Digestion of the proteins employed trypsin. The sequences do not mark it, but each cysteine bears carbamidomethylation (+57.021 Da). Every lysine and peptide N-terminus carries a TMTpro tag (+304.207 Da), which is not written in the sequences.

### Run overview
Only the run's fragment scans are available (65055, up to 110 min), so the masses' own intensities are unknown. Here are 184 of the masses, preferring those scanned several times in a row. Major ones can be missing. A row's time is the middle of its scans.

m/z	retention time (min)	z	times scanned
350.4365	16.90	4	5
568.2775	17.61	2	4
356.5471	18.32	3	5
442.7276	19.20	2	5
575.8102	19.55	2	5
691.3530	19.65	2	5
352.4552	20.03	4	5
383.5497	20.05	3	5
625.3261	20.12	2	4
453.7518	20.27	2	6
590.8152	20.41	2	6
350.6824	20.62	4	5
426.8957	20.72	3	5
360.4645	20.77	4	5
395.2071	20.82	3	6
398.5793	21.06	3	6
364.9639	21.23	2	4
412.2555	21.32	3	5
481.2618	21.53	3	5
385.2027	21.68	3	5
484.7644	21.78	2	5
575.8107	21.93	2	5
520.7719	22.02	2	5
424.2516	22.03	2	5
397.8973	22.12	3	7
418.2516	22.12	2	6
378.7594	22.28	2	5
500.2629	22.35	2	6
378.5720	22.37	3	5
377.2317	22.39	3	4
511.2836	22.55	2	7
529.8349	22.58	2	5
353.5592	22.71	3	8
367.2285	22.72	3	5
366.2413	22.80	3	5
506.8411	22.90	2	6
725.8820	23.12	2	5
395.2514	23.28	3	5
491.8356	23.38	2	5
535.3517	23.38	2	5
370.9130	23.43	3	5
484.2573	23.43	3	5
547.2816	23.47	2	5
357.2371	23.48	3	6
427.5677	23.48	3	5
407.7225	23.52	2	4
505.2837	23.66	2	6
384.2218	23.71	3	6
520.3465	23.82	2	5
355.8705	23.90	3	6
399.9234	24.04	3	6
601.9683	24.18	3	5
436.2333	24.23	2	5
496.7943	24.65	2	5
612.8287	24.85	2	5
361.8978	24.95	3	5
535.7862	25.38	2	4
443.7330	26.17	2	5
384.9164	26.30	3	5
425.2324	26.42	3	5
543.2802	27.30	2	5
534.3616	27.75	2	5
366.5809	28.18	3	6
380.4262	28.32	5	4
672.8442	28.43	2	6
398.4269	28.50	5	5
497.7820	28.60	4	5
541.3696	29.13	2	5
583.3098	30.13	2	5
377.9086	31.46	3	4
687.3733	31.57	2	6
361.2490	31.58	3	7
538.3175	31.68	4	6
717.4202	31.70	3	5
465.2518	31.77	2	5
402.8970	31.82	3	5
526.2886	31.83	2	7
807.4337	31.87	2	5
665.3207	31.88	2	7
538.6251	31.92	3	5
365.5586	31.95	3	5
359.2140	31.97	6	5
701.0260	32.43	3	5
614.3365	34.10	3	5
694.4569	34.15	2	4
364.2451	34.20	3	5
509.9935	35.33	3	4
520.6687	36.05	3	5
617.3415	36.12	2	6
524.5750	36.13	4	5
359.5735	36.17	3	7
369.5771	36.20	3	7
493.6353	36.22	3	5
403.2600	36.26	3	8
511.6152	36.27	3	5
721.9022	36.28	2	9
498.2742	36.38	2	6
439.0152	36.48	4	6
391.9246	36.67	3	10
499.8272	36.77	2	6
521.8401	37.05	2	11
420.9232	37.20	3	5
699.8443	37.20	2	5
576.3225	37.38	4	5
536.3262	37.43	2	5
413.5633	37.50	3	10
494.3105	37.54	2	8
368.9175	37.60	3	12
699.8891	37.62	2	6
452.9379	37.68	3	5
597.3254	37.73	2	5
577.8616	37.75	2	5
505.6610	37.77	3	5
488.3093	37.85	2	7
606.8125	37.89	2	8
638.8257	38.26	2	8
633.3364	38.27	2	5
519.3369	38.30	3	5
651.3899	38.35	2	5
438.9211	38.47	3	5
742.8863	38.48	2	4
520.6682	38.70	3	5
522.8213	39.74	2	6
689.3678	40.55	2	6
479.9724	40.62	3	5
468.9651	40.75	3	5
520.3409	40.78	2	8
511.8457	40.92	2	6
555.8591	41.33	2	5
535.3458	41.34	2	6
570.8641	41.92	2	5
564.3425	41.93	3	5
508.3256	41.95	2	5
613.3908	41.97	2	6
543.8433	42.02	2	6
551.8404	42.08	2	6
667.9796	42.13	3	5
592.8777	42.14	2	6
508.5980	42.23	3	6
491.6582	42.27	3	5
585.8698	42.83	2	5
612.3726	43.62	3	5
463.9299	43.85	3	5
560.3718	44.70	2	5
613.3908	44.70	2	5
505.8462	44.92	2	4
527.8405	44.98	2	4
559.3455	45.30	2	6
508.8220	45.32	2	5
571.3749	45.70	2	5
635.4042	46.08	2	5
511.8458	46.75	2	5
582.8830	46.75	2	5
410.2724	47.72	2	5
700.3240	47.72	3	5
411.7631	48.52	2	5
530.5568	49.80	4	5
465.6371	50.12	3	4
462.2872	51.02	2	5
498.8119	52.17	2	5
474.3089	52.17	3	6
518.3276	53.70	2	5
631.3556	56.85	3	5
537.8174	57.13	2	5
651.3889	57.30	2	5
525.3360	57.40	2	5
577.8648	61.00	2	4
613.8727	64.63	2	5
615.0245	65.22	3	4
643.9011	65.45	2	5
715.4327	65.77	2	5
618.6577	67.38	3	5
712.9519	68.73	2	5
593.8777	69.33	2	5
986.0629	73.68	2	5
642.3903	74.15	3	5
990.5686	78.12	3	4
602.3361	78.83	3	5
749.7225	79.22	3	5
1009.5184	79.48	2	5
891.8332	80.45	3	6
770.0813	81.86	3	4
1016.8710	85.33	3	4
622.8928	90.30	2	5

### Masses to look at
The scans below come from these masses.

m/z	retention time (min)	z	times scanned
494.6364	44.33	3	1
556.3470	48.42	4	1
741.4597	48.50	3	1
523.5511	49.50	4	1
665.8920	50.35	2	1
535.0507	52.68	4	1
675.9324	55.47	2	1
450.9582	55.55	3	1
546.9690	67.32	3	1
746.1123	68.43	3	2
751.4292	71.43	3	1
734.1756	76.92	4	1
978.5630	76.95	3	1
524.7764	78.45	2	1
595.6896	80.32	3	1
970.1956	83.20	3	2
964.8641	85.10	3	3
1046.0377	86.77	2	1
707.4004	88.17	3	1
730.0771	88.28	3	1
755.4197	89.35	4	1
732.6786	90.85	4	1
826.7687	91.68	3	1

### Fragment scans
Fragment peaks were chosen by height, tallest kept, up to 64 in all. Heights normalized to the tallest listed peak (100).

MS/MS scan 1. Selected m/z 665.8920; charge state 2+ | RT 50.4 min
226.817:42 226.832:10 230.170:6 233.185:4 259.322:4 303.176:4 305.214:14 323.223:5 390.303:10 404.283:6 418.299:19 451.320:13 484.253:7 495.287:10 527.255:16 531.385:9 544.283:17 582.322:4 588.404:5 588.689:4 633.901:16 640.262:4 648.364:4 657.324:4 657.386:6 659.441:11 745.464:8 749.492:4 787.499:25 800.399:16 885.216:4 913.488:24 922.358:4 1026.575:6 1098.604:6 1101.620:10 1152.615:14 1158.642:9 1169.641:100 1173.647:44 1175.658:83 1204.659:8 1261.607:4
Peptide matches:
1. LLGAQPGSQR | high
Peak annotations: 303.176 -> y2, 305.214 -> tag ion, 390.303 -> a1, 418.299 -> b1, 527.255 -> y5-NH3, 531.385 -> b2, 544.283 -> y5, 588.404 -> b3, 657.386 -> parent-NH3^2, 659.441 -> b4, 787.499 -> b5, 800.399 -> y8, 913.488 -> y9

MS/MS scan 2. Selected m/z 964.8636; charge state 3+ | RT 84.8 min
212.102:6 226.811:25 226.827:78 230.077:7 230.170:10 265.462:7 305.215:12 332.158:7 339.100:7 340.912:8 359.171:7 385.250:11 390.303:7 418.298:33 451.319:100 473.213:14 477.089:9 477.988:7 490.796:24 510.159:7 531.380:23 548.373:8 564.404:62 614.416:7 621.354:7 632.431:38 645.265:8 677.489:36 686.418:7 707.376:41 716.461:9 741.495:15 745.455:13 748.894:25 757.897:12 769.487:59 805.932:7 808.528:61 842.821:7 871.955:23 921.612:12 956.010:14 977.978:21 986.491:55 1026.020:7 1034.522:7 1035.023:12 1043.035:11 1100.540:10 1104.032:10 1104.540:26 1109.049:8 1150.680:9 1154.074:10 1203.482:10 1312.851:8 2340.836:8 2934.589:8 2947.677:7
Peptide matches:
1. IITHPNFNGN[Deamidated]TLDNDIMLIK | medium
2. IITHPNFN[Deamidated]GNTLDNDIMLIK | very low
The peaks do not settle the modification site.
Peak annotations for the first candidate: 212.102 -> internal-PN, 230.077 -> internal-DN, 305.215 -> tag ion, 359.171 -> internal-PNF, 385.250 -> b4^2, 390.303 -> a1, 418.298 -> b1, 451.319 -> y1, 473.213 -> internal-PNFN, 490.796 -> b6^2, 531.380 -> b2, 564.404 -> y2, 614.416 -> b3-H2O, 621.354 -> b8^2, 632.431 -> b3, 645.265 -> internal-PNFNGN[Deamidated], 677.489 -> y3, 707.376 -> b10^2, 741.495 -> a4, 748.894 -> b11-H2O^2, 757.897 -> b11^2, 769.487 -> b4, 805.932 -> b12-NH3^2, 808.528 -> y4, 871.955 -> b13^2, 921.612 -> y5, 977.978 -> b15-NH3^2, 986.491 -> b15^2, 1034.522 -> b16-NH3^2, 1035.023 -> b16-NH3^2 13C, 1043.035 -> b16^2, 1150.680 -> y7

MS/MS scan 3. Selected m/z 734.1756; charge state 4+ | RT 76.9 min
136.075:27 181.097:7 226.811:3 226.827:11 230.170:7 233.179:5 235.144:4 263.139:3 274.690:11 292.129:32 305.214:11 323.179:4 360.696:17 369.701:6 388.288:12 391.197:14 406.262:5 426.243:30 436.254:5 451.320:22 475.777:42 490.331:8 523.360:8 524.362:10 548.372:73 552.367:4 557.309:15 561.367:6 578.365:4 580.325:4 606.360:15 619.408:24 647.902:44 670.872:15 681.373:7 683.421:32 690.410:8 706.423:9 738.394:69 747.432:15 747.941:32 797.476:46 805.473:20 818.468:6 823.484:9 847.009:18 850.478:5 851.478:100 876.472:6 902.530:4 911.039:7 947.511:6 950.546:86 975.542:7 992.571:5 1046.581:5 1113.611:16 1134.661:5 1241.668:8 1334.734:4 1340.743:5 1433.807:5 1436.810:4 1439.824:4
Peptide matches:
1. TSSTGLVYQVVEAGKGEAPK | high
Peak annotations: 136.075 -> imm. Y, 235.144 -> internal-VY-CO, 263.139 -> internal-VY, 274.690 -> y2^2, 292.129 -> internal-YQ, 305.214 -> tag ion, 391.197 -> internal-VYQ, 406.262 -> b1, 451.320 -> y1, 490.331 -> internal-GK, 548.372 -> y2, 561.367 -> internal-AGK, 580.325 -> b3, 619.408 -> y3, 647.902 -> y7^2, 681.373 -> b4, 683.421 -> y8^2, 690.410 -> internal-EAGK, 738.394 -> b5, 747.941 -> y9^2, 797.476 -> y10^2, 805.473 -> y5, 823.484 -> a6, 847.009 -> y11^2, 851.478 -> b6, 902.530 -> y12-NH3^2, 911.039 -> y12^2, 950.546 -> b7, 992.571 -> y13^2, 1113.611 -> b8, 1241.668 -> b9, 1340.743 -> b10

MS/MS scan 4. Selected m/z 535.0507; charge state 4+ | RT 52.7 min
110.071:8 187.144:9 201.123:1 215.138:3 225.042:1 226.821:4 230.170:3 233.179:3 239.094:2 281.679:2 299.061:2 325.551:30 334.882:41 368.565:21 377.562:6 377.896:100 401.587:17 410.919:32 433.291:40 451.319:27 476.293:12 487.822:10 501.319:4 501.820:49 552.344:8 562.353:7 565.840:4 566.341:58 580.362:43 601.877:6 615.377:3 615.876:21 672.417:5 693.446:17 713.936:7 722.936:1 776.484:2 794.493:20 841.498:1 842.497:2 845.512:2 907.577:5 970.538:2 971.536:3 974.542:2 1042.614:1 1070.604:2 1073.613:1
Peptide matches: unknown

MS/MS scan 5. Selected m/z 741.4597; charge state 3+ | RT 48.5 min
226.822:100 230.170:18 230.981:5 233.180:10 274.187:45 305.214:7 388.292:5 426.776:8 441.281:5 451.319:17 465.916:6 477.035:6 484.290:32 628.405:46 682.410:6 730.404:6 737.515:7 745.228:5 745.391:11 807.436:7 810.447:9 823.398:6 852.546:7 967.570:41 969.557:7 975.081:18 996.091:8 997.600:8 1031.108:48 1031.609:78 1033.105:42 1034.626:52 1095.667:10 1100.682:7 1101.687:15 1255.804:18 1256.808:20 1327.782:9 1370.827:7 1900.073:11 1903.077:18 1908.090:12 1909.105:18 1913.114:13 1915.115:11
Peptide matches:
1. KDDPQFKK | fairly high
Peak annotations: 305.214 -> tag ion, 426.776 -> b2^2, 451.319 -> y1, 484.290 -> b3^2, 628.405 -> y5^2, 737.515 -> b1, 852.546 -> b2, 967.570 -> b3, 1255.804 -> y5, 1256.808 -> y5 13C, 1370.827 -> y6

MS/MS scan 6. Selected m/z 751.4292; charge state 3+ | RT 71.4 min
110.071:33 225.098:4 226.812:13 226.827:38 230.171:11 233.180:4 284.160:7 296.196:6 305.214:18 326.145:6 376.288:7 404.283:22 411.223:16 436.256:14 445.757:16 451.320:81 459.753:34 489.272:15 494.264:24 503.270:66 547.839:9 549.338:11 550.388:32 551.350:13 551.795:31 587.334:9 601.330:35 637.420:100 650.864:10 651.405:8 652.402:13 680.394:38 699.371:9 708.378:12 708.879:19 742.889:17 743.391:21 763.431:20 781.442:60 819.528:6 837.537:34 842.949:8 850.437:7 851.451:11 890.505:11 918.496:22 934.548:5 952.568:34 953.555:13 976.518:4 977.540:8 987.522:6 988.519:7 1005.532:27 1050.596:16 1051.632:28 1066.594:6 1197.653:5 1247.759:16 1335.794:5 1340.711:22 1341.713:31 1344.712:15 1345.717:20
Peptide matches:
1. VFQ[Deamidated]THSPVVDSISVK | high
Peak annotations: 110.071 -> imm. H, 225.098 -> internal-HS, 284.160 -> internal-SPV, 296.196 -> internal-PVV, 305.214 -> tag ion, 326.145 -> internal-THS, 376.288 -> a1, 404.283 -> b1, 411.223 -> internal-PVVD, 451.320 -> y1, 459.753 -> b5^2, 494.264 -> b6-H2O^2, 503.270 -> b6^2, 550.388 -> y2, 551.350 -> b2, 551.795 -> b7^2, 601.330 -> b8^2, 637.420 -> y3, 650.864 -> b9^2, 652.402 -> a3, 680.394 -> b3, 699.371 -> b10-H2O^2, 708.378 -> b10^2, 708.879 -> b10^2 13C, 742.889 -> b11-H2O^2, 743.391 -> b11-H2O^2 13C, 763.431 -> b4-H2O, 781.442 -> b4, 819.528 -> y5-H2O, 837.537 -> y5, 842.949 -> b13-H2O^2, 890.505 -> a5, 918.496 -> b5, 934.548 -> y6-H2O, 952.568 -> y6, 977.540 -> a6, 987.522 -> b6-H2O, 988.519 -> b6-H2O 13C, 1005.532 -> b6, 1051.632 -> y7, 1247.759 -> y9

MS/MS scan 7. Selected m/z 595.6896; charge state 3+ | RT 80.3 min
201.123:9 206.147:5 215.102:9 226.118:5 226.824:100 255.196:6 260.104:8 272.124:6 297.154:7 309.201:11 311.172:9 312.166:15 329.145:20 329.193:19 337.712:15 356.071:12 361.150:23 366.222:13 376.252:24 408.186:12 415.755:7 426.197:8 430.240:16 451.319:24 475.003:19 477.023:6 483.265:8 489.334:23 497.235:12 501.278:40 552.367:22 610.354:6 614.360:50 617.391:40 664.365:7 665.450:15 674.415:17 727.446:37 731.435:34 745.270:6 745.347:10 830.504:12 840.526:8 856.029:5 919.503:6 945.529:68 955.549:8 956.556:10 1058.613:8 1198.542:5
Peptide matches:
1. ALQGGVDILIATPGR | high
Peak annotations: 215.102 -> internal-VD, 272.124 -> internal-GVD, 312.166 -> y3-NH3, 329.145 -> internal-GGVD, 329.193 -> y3, 376.252 -> b1, 430.240 -> y4, 483.265 -> y5-H2O, 489.334 -> b2, 501.278 -> y5, 614.360 -> y6, 617.391 -> b3, 674.415 -> b4, 727.446 -> y7, 731.435 -> b5, 830.504 -> b6, 840.526 -> y8, 945.529 -> b7, 955.549 -> y9, 956.556 -> y9 13C, 1058.613 -> b8

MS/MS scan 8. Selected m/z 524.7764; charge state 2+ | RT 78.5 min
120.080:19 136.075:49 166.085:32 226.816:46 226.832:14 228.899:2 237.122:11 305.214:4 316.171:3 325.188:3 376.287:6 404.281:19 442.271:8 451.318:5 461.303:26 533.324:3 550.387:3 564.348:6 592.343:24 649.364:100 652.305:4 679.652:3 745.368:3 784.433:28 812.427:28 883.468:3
Peptide matches:
1. VGMGYAF | high
Peak annotations: 120.080 -> imm. F, 136.075 -> imm. Y, 166.085 -> y1, 237.122 -> y2, 305.214 -> tag ion, 376.287 -> a1, 404.281 -> b1, 461.303 -> b2, 564.348 -> a3, 592.343 -> b3, 649.364 -> b4, 784.433 -> a5, 812.427 -> b5, 883.468 -> b6

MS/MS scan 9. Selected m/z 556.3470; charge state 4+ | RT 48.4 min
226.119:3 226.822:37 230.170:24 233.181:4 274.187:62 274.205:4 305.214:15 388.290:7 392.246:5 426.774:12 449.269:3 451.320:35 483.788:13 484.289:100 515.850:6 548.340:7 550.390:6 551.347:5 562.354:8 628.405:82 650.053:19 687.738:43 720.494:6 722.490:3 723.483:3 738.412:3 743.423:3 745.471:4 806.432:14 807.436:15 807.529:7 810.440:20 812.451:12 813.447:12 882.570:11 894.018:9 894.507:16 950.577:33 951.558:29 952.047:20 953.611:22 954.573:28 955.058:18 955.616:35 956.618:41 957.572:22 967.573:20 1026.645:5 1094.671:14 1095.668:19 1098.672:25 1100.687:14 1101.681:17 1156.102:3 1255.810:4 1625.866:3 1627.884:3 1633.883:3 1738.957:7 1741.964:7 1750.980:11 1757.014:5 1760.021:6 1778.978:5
The same neutral mass as scan 5, in a different charge state and at about the same time. Recurring here: scan 5's b2^2, b3, b3^2, y1, y5 and y5^2.
Peptide matches:
1. KDDPQFKK | high
Peak annotations: 305.214 -> tag ion, 426.774 -> b2^2, 451.320 -> y1, 484.289 -> b3^2, 515.850 -> y3^2, 628.405 -> y5^2, 743.423 -> y7^2, 967.573 -> b3, 1255.810 -> y5

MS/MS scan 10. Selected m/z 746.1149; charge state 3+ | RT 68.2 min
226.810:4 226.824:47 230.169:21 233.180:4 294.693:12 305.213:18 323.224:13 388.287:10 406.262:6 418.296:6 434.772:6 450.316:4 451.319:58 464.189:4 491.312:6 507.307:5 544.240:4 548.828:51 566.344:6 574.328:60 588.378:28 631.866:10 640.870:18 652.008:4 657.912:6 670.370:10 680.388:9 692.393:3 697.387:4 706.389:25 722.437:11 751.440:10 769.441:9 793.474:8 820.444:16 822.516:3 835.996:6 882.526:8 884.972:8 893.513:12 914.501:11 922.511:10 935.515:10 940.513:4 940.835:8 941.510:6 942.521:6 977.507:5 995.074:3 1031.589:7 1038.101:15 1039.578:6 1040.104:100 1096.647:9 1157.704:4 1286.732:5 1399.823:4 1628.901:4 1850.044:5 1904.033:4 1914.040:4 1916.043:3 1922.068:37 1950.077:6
Peptide matches:
1. TTYVIKELNDK | high
Peak annotations: 305.213 -> tag ion, 406.262 -> b1, 451.319 -> y1, 507.307 -> b2, 566.344 -> y2, 657.912 -> b6^2, 670.370 -> b3, 680.388 -> y3, 722.437 -> b7^2, 751.440 -> b4-H2O, 769.441 -> b4, 793.474 -> y4, 835.996 -> b9^2, 882.526 -> b5, 893.513 -> b10^2, 922.511 -> y5

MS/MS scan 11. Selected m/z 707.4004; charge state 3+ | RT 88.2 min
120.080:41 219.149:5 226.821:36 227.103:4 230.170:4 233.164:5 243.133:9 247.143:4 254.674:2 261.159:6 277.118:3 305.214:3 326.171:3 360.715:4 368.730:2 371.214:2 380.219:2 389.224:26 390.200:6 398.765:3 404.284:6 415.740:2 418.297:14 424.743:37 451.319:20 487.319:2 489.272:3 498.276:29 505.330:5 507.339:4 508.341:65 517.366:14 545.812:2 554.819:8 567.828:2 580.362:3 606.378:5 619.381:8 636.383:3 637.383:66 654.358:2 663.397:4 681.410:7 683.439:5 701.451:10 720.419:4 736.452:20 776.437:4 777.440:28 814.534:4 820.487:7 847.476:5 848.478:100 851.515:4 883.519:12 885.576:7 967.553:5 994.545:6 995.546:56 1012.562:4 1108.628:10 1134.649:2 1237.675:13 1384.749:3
Peptide matches:
1. ISTGGGAFLEFVEGK | high
Peak annotations: 120.080 -> imm. F, 219.149 -> internal-FV-CO, 233.164 -> internal-FL-CO, 243.133 -> internal-LE, 247.143 -> internal-FV, 254.674 -> y2^2, 261.159 -> internal-FL, 277.118 -> internal-EF, 305.214 -> tag ion, 368.730 -> y4^2, 390.200 -> internal-FLE, 418.297 -> b1, 451.319 -> y1, 487.319 -> b2-H2O, 489.272 -> internal-LEFV, 498.276 -> y6-NH3^2, 505.330 -> b2, 508.341 -> y2, 554.819 -> y7-NH3^2, 606.378 -> b3, 637.383 -> y3, 663.397 -> b4, 720.419 -> b5, 736.452 -> y4, 777.440 -> b6, 820.487 -> a7, 848.478 -> b7, 883.519 -> y5, 967.553 -> a8, 994.545 -> y6-H2O, 995.546 -> b8, 1012.562 -> y6, 1108.628 -> b9, 1237.675 -> b10, 1384.749 -> b11

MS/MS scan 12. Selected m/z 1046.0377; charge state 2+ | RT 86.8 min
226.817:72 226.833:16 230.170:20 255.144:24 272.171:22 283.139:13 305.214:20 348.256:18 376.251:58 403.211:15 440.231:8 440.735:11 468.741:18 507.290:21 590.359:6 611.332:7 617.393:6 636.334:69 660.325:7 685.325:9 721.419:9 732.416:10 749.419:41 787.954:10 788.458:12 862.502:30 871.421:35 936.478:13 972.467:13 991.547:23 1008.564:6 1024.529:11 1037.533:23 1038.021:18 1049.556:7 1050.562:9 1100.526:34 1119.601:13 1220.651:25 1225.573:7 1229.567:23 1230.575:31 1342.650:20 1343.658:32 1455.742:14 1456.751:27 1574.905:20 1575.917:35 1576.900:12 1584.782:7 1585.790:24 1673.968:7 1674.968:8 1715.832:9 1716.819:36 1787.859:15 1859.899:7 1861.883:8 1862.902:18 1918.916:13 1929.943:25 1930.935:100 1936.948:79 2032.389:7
Peptide matches:
1. AMELLEQTPNAWMPR | high
Peak annotations: 255.144 -> y2-NH3, 272.171 -> y2, 283.139 -> internal-PNA, 305.214 -> tag ion, 348.256 -> a1, 376.251 -> b1, 403.211 -> y3, 507.290 -> b2, 636.334 -> b3, 660.325 -> y5, 721.419 -> a4, 749.419 -> b4, 862.502 -> b5, 871.421 -> y7, 972.467 -> y8, 991.547 -> b6, 1037.533 -> parent-NH3^2, 1100.526 -> y9, 1119.601 -> b7, 1220.651 -> b8, 1229.567 -> y10, 1230.575 -> y10 13C, 1342.650 -> y11, 1343.658 -> y11 13C, 1455.742 -> y12, 1584.782 -> y13, 1715.832 -> y14

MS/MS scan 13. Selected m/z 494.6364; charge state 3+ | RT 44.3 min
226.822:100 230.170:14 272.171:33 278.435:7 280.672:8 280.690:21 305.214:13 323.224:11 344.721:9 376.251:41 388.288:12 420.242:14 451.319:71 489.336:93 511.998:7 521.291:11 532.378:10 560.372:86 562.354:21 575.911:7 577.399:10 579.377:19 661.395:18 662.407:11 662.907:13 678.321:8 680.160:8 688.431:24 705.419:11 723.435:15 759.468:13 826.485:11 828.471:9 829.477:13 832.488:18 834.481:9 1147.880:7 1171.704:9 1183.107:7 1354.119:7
Peptide matches:
1. ALAQAGSQK | high
Peak annotations: 305.214 -> tag ion, 376.251 -> b1, 451.319 -> y1, 489.336 -> b2, 532.378 -> a3, 560.372 -> b3, 562.354 -> y2-NH3, 579.377 -> y2, 688.431 -> b4, 705.419 -> y4-H2O, 723.435 -> y4, 759.468 -> b5

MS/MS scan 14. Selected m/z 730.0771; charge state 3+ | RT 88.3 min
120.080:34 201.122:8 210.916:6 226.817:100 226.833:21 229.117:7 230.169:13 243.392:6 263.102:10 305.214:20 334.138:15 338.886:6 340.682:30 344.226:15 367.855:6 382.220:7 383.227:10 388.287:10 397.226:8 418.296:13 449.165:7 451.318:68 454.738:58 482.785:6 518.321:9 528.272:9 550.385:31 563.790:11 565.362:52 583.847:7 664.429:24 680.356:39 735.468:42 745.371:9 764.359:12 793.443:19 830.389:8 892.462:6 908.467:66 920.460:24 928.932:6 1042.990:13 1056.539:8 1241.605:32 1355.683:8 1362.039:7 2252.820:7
Peptide matches:
1. IDM[Oxidation]IDFADLVAVNK | high
Peak annotations: 120.080 -> imm. F, 201.122 -> internal-ID-CO, 229.117 -> internal-ID, 263.102 -> internal-DF, 305.214 -> tag ion, 334.138 -> internal-DFA, 418.296 -> b1, 449.165 -> internal-DFAD, 451.318 -> y1, 565.362 -> y2, 664.429 -> y3, 680.356 -> b3, 735.468 -> y4, 793.443 -> b4, 908.467 -> b5, 1241.605 -> b8

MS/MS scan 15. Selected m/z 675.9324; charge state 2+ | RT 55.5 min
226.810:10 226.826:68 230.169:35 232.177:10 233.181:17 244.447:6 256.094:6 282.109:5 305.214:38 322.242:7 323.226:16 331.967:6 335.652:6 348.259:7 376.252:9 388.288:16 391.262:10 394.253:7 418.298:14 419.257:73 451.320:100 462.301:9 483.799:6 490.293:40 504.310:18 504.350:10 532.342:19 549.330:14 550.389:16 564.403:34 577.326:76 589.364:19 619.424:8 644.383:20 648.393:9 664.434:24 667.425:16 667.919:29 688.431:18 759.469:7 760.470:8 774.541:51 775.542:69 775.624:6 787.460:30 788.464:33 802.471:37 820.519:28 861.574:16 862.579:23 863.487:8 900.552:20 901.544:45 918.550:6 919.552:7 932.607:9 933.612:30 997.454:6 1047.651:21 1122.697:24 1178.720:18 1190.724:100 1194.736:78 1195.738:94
Peptide matches:
1. NASPILK | fairly high
Peak annotations: 305.214 -> tag ion, 391.262 -> a1, 419.257 -> b1, 451.320 -> y1, 462.301 -> a2, 490.293 -> b2, 549.330 -> a3, 564.403 -> y2, 577.326 -> b3, 667.425 -> parent-NH3^2, 759.469 -> a5, 774.541 -> y4, 787.460 -> b5, 861.574 -> y5, 900.552 -> b6, 932.607 -> y6
Probably mixed in: NIGVNVK (2+, m/z 676.43): 532.342 -> b2, 550.389 -> y2, 589.364 -> b3, 664.434 -> y3, 688.431 -> b4, 802.471 -> b5, 820.519 -> y5, 901.544 -> b6

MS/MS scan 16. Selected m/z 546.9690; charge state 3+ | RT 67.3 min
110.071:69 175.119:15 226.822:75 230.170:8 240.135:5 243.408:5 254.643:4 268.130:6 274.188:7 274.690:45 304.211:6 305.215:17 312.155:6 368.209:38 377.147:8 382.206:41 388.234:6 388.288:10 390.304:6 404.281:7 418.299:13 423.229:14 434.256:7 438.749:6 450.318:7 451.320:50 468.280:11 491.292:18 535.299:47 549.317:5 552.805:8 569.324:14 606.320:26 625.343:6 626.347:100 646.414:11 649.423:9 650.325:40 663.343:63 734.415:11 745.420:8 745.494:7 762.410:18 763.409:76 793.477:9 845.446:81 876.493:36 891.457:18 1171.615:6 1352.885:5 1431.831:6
Peptide matches:
1. YTGHLIDFNVR | high
Peak annotations: 110.071 -> imm. H, 175.119 -> y1, 274.188 -> y2, 305.215 -> tag ion, 377.147 -> internal-DFN, 382.206 -> b4^2, 388.234 -> y3, 438.749 -> b5^2, 468.280 -> b1, 535.299 -> y4, 552.805 -> b7^2, 569.324 -> b2, 626.347 -> b3, 650.325 -> y5, 763.409 -> b4, 876.493 -> b5, 1171.615 -> y10

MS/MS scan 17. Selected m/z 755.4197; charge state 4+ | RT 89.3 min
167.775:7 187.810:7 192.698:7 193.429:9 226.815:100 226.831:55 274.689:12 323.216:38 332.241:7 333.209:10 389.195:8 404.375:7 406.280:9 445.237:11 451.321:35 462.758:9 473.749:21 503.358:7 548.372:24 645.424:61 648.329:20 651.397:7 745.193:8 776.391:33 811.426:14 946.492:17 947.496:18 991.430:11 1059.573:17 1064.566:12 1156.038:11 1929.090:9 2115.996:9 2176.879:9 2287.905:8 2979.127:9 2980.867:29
Peptide matches:
1. NNDQIGLLLFSDQVEHFVPPK | fairly high
Peak annotations: 274.689 -> y2^2, 323.216 -> y3^2, 451.321 -> y1, 548.372 -> y2, 645.424 -> y3, 648.329 -> b3, 776.391 -> b4, 946.492 -> b6, 947.496 -> b6 13C, 1059.573 -> b7, 1064.566 -> b16^2

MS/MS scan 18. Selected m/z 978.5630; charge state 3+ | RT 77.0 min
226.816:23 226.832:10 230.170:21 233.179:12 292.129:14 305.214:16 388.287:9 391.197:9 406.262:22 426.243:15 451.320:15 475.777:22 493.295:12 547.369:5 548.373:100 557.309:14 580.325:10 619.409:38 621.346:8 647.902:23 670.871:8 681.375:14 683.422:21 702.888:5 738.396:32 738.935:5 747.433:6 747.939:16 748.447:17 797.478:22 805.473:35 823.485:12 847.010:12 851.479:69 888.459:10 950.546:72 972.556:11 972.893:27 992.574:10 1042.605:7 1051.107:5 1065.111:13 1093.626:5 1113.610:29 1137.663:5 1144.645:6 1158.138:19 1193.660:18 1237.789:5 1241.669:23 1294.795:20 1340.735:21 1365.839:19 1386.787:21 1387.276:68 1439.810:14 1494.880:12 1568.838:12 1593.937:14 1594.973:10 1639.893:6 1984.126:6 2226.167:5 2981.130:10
The same neutral mass as scan 3, in a different charge state and at about the same time. The peaks in common include that scan's y3, y5, y7^2, y8^2, y9^2, y10^2, y11^2 and y13^2.
Peptide matches:
1. TSSTGLVYQVVEAGKGEAPK | high
Peak annotations: 292.129 -> internal-YQ, 305.214 -> tag ion, 391.197 -> internal-VYQ, 406.262 -> b1, 451.320 -> y1, 493.295 -> b2, 548.373 -> y2, 580.325 -> b3, 619.409 -> y3, 647.902 -> y7^2, 681.375 -> b4, 683.422 -> y8^2, 738.396 -> b5, 738.935 -> y9-H2O^2, 747.939 -> y9^2, 748.447 -> y4, 797.478 -> y10^2, 805.473 -> y5, 823.485 -> a6, 847.010 -> y11^2, 851.479 -> b6, 950.546 -> b7, 972.556 -> parent-H2O^3, 972.893 -> parent-NH3^3, 992.574 -> y13^2, 1065.111 -> b15^2, 1093.626 -> b16^2, 1113.610 -> b8, 1158.138 -> b17^2, 1193.660 -> b18^2, 1237.789 -> y6, 1241.669 -> b9, 1294.795 -> y7, 1340.735 -> b10, 1365.839 -> y8, 1439.810 -> b11, 1494.880 -> y9, 1568.838 -> b12, 1593.937 -> y10, 1639.893 -> b13, 1984.126 -> y13

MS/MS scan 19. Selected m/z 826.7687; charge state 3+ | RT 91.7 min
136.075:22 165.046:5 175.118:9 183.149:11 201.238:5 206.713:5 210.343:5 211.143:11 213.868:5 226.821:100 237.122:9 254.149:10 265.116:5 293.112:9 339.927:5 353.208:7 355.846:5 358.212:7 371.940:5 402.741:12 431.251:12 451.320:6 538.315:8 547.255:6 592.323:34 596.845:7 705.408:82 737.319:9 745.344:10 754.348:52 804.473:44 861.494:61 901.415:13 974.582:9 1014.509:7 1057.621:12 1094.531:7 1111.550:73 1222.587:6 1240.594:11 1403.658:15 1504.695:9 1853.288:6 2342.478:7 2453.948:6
Peptide matches:
1. GTELVGLTYEPLFPYFGDR | high
Peak annotations: 136.075 -> imm. Y, 175.118 -> y1, 183.149 -> internal-PL-CO, 211.143 -> internal-PL, 237.122 -> internal-TY-CO, 265.116 -> internal-TY, 293.112 -> internal-YE, 358.212 -> internal-PLF, 592.323 -> b3, 705.408 -> b4, 737.319 -> y6-NH3, 754.348 -> y6, 804.473 -> b5, 861.494 -> b6, 901.415 -> y7, 974.582 -> b7, 1014.509 -> y8, 1057.621 -> b8-H2O, 1094.531 -> y9-NH3, 1111.550 -> y9, 1222.587 -> y10-H2O, 1240.594 -> y10, 1403.658 -> y11, 1504.695 -> y12

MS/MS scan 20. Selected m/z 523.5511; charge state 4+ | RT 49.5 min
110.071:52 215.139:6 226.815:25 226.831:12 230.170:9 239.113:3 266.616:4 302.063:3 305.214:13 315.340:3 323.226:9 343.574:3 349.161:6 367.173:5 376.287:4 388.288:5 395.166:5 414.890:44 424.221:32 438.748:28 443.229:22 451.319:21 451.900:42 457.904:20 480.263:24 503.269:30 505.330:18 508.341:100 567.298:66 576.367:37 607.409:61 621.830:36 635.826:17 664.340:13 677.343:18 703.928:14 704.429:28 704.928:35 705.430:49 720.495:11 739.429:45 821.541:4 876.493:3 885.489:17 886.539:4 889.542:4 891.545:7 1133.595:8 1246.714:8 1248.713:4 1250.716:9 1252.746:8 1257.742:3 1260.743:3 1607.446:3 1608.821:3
Peptide matches:
1. VTAYHEAGHTLVGK | high
Peak annotations: 110.071 -> imm. H, 215.139 -> internal-TL, 239.113 -> internal-HT, 305.214 -> tag ion, 367.173 -> internal-AGHT, 376.287 -> a1, 395.166 -> internal-HEAG, 424.221 -> b9^3, 438.748 -> b5^2, 451.319 -> y1, 457.904 -> b10^3, 503.269 -> b6^2, 505.330 -> b2, 508.341 -> y2, 567.298 -> b8^2, 576.367 -> b3, 607.409 -> y3, 635.826 -> b9^2, 677.343 -> b10-H2O^2, 720.495 -> y4, 739.429 -> b4, 821.541 -> y5, 876.493 -> b5, 1133.595 -> b8

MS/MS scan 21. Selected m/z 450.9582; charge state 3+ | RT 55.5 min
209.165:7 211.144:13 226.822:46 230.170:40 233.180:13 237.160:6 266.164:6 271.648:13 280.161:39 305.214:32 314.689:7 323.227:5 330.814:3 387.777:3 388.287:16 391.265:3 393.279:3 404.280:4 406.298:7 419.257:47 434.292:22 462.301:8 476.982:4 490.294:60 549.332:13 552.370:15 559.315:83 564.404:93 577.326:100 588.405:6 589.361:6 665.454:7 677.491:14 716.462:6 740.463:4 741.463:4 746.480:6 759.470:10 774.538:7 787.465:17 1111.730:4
Same neutral mass as scan 15, at another charge and at about the same time. The peaks in common include that scan's b1, b2, b3, b5, y2 and y4.
Peptide matches:
1. NASPILK | high
Peak annotations: 211.144 -> internal-PI, 305.214 -> tag ion, 387.777 -> y4^2, 391.265 -> a1, 419.257 -> b1, 434.292 -> y1-NH3, 462.301 -> a2, 490.294 -> b2, 549.332 -> a3, 559.315 -> b3-H2O, 564.404 -> y2, 577.326 -> b3, 677.491 -> y3, 759.470 -> a5, 774.538 -> y4, 787.465 -> b5

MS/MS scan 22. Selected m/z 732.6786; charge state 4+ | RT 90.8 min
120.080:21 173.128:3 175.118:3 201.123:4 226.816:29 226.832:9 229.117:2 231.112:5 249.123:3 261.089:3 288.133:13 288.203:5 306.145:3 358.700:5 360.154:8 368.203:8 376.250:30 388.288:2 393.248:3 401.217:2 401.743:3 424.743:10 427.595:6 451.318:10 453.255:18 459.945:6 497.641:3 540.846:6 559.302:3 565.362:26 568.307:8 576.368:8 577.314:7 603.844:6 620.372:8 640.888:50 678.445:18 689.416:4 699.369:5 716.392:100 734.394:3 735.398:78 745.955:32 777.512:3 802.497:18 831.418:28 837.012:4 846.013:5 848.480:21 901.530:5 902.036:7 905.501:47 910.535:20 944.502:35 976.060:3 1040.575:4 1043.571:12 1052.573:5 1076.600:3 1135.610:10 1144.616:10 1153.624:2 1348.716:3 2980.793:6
Peptide matches:
1. LTEKAEPLISEMEAVINK | high
Peak annotations: 451.318 -> y1, 540.846 -> b4^2, 565.362 -> y2, 576.368 -> b5^2, 640.888 -> b6^2, 678.445 -> y3, 689.416 -> b7^2, 745.955 -> b8^2, 777.512 -> y4, 802.497 -> b9^2, 837.012 -> b10-H2O^2, 846.013 -> b10^2, 901.530 -> b11-H2O^2, 902.036 -> b11-H2O^2 13C, 910.535 -> b11^2, 976.060 -> b12^2, 1040.575 -> b13^2
Probably mixed in: APFDLGFTVIDPTTELR (3+, m/z 732.73): 175.118 -> y1, 288.203 -> y2, 620.372 -> b3, 716.392 -> y6, 735.398 -> b4, 831.418 -> y7, 848.480 -> b5, 905.501 -> b6, 944.502 -> y8, 1043.571 -> y9, 1052.573 -> b7, 1144.616 -> y10, 1153.624 -> b8, 1348.716 -> y12

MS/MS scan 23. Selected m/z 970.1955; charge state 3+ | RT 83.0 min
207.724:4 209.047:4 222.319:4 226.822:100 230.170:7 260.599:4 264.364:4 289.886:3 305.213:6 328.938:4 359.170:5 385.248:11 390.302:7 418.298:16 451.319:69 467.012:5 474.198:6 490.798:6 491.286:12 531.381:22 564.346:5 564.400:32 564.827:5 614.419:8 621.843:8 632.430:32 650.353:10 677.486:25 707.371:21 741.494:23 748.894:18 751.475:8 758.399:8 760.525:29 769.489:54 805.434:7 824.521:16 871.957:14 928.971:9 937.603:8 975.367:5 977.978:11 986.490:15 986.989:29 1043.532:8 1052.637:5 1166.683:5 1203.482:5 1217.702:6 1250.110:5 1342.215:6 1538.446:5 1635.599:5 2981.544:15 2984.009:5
Peptide matches:
1. IITHPN[Deamidated]FNGNTLDNDIM[Oxidation]LIK | low
2. IITHPNFN[Deamidated]GNTLDNDIM[Oxidation]LIK | low
The peaks do not settle the modification site.
Peak annotations for the first candidate: 305.213 -> tag ion, 385.248 -> b4^2, 390.302 -> a1, 418.298 -> b1, 451.319 -> y1, 474.198 -> internal-PN[Deamidated]FN, 491.286 -> b6^2, 531.381 -> b2, 564.400 -> y2, 564.827 -> b7^2, 614.419 -> b3-H2O, 621.843 -> b8^2, 632.430 -> b3, 650.353 -> b9^2, 677.486 -> y3, 707.371 -> b10^2, 741.494 -> a4, 748.894 -> b11-H2O^2, 751.475 -> b4-H2O, 760.525 -> y4-CH4SO, 769.489 -> b4, 805.434 -> y11^2, 824.521 -> y4, 871.957 -> b13^2, 928.971 -> b14^2, 937.603 -> y5, 977.978 -> b15-NH3^2, 986.490 -> b15^2, 986.989 -> b15^2 13C, 1052.637 -> y6, 1166.683 -> y7, 1217.702 -> y8-CH4SO

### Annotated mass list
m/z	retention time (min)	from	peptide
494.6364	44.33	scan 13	ALAQAGSQK
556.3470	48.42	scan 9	KDDPQFKK
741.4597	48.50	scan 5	KDDPQFKK
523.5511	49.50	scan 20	VTAYHEAGHTLVGK
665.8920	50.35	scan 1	LLGAQPGSQR
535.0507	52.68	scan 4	unknown
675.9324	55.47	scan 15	NASPILK
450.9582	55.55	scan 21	NASPILK
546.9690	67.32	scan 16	YTGHLIDFNVR
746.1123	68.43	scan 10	TTYVIKELNDK
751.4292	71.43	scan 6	VFQ[Deamidated]THSPVVDSISVK
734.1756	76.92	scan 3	TSSTGLVYQVVEAGKGEAPK
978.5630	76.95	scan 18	TSSTGLVYQVVEAGKGEAPK
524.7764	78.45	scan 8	VGMGYAF
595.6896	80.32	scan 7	ALQGGVDILIATPGR
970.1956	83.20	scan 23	IITHPN[Deamidated]FNGNTLDNDIM[Oxidation]LIK (site uncertain)
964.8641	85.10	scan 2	IITHPNFNGN[Deamidated]TLDNDIMLIK (site uncertain)
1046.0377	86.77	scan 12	AMELLEQTPNAWMPR
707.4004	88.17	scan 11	ISTGGGAFLEFVEGK
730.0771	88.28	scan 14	IDM[Oxidation]IDFADLVAVNK
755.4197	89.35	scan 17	NNDQIGLLLFSDQVEHFVPPK
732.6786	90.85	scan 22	LTEKAEPLISEMEAVINK
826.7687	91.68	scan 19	GTELVGLTYEPLFPYFGDR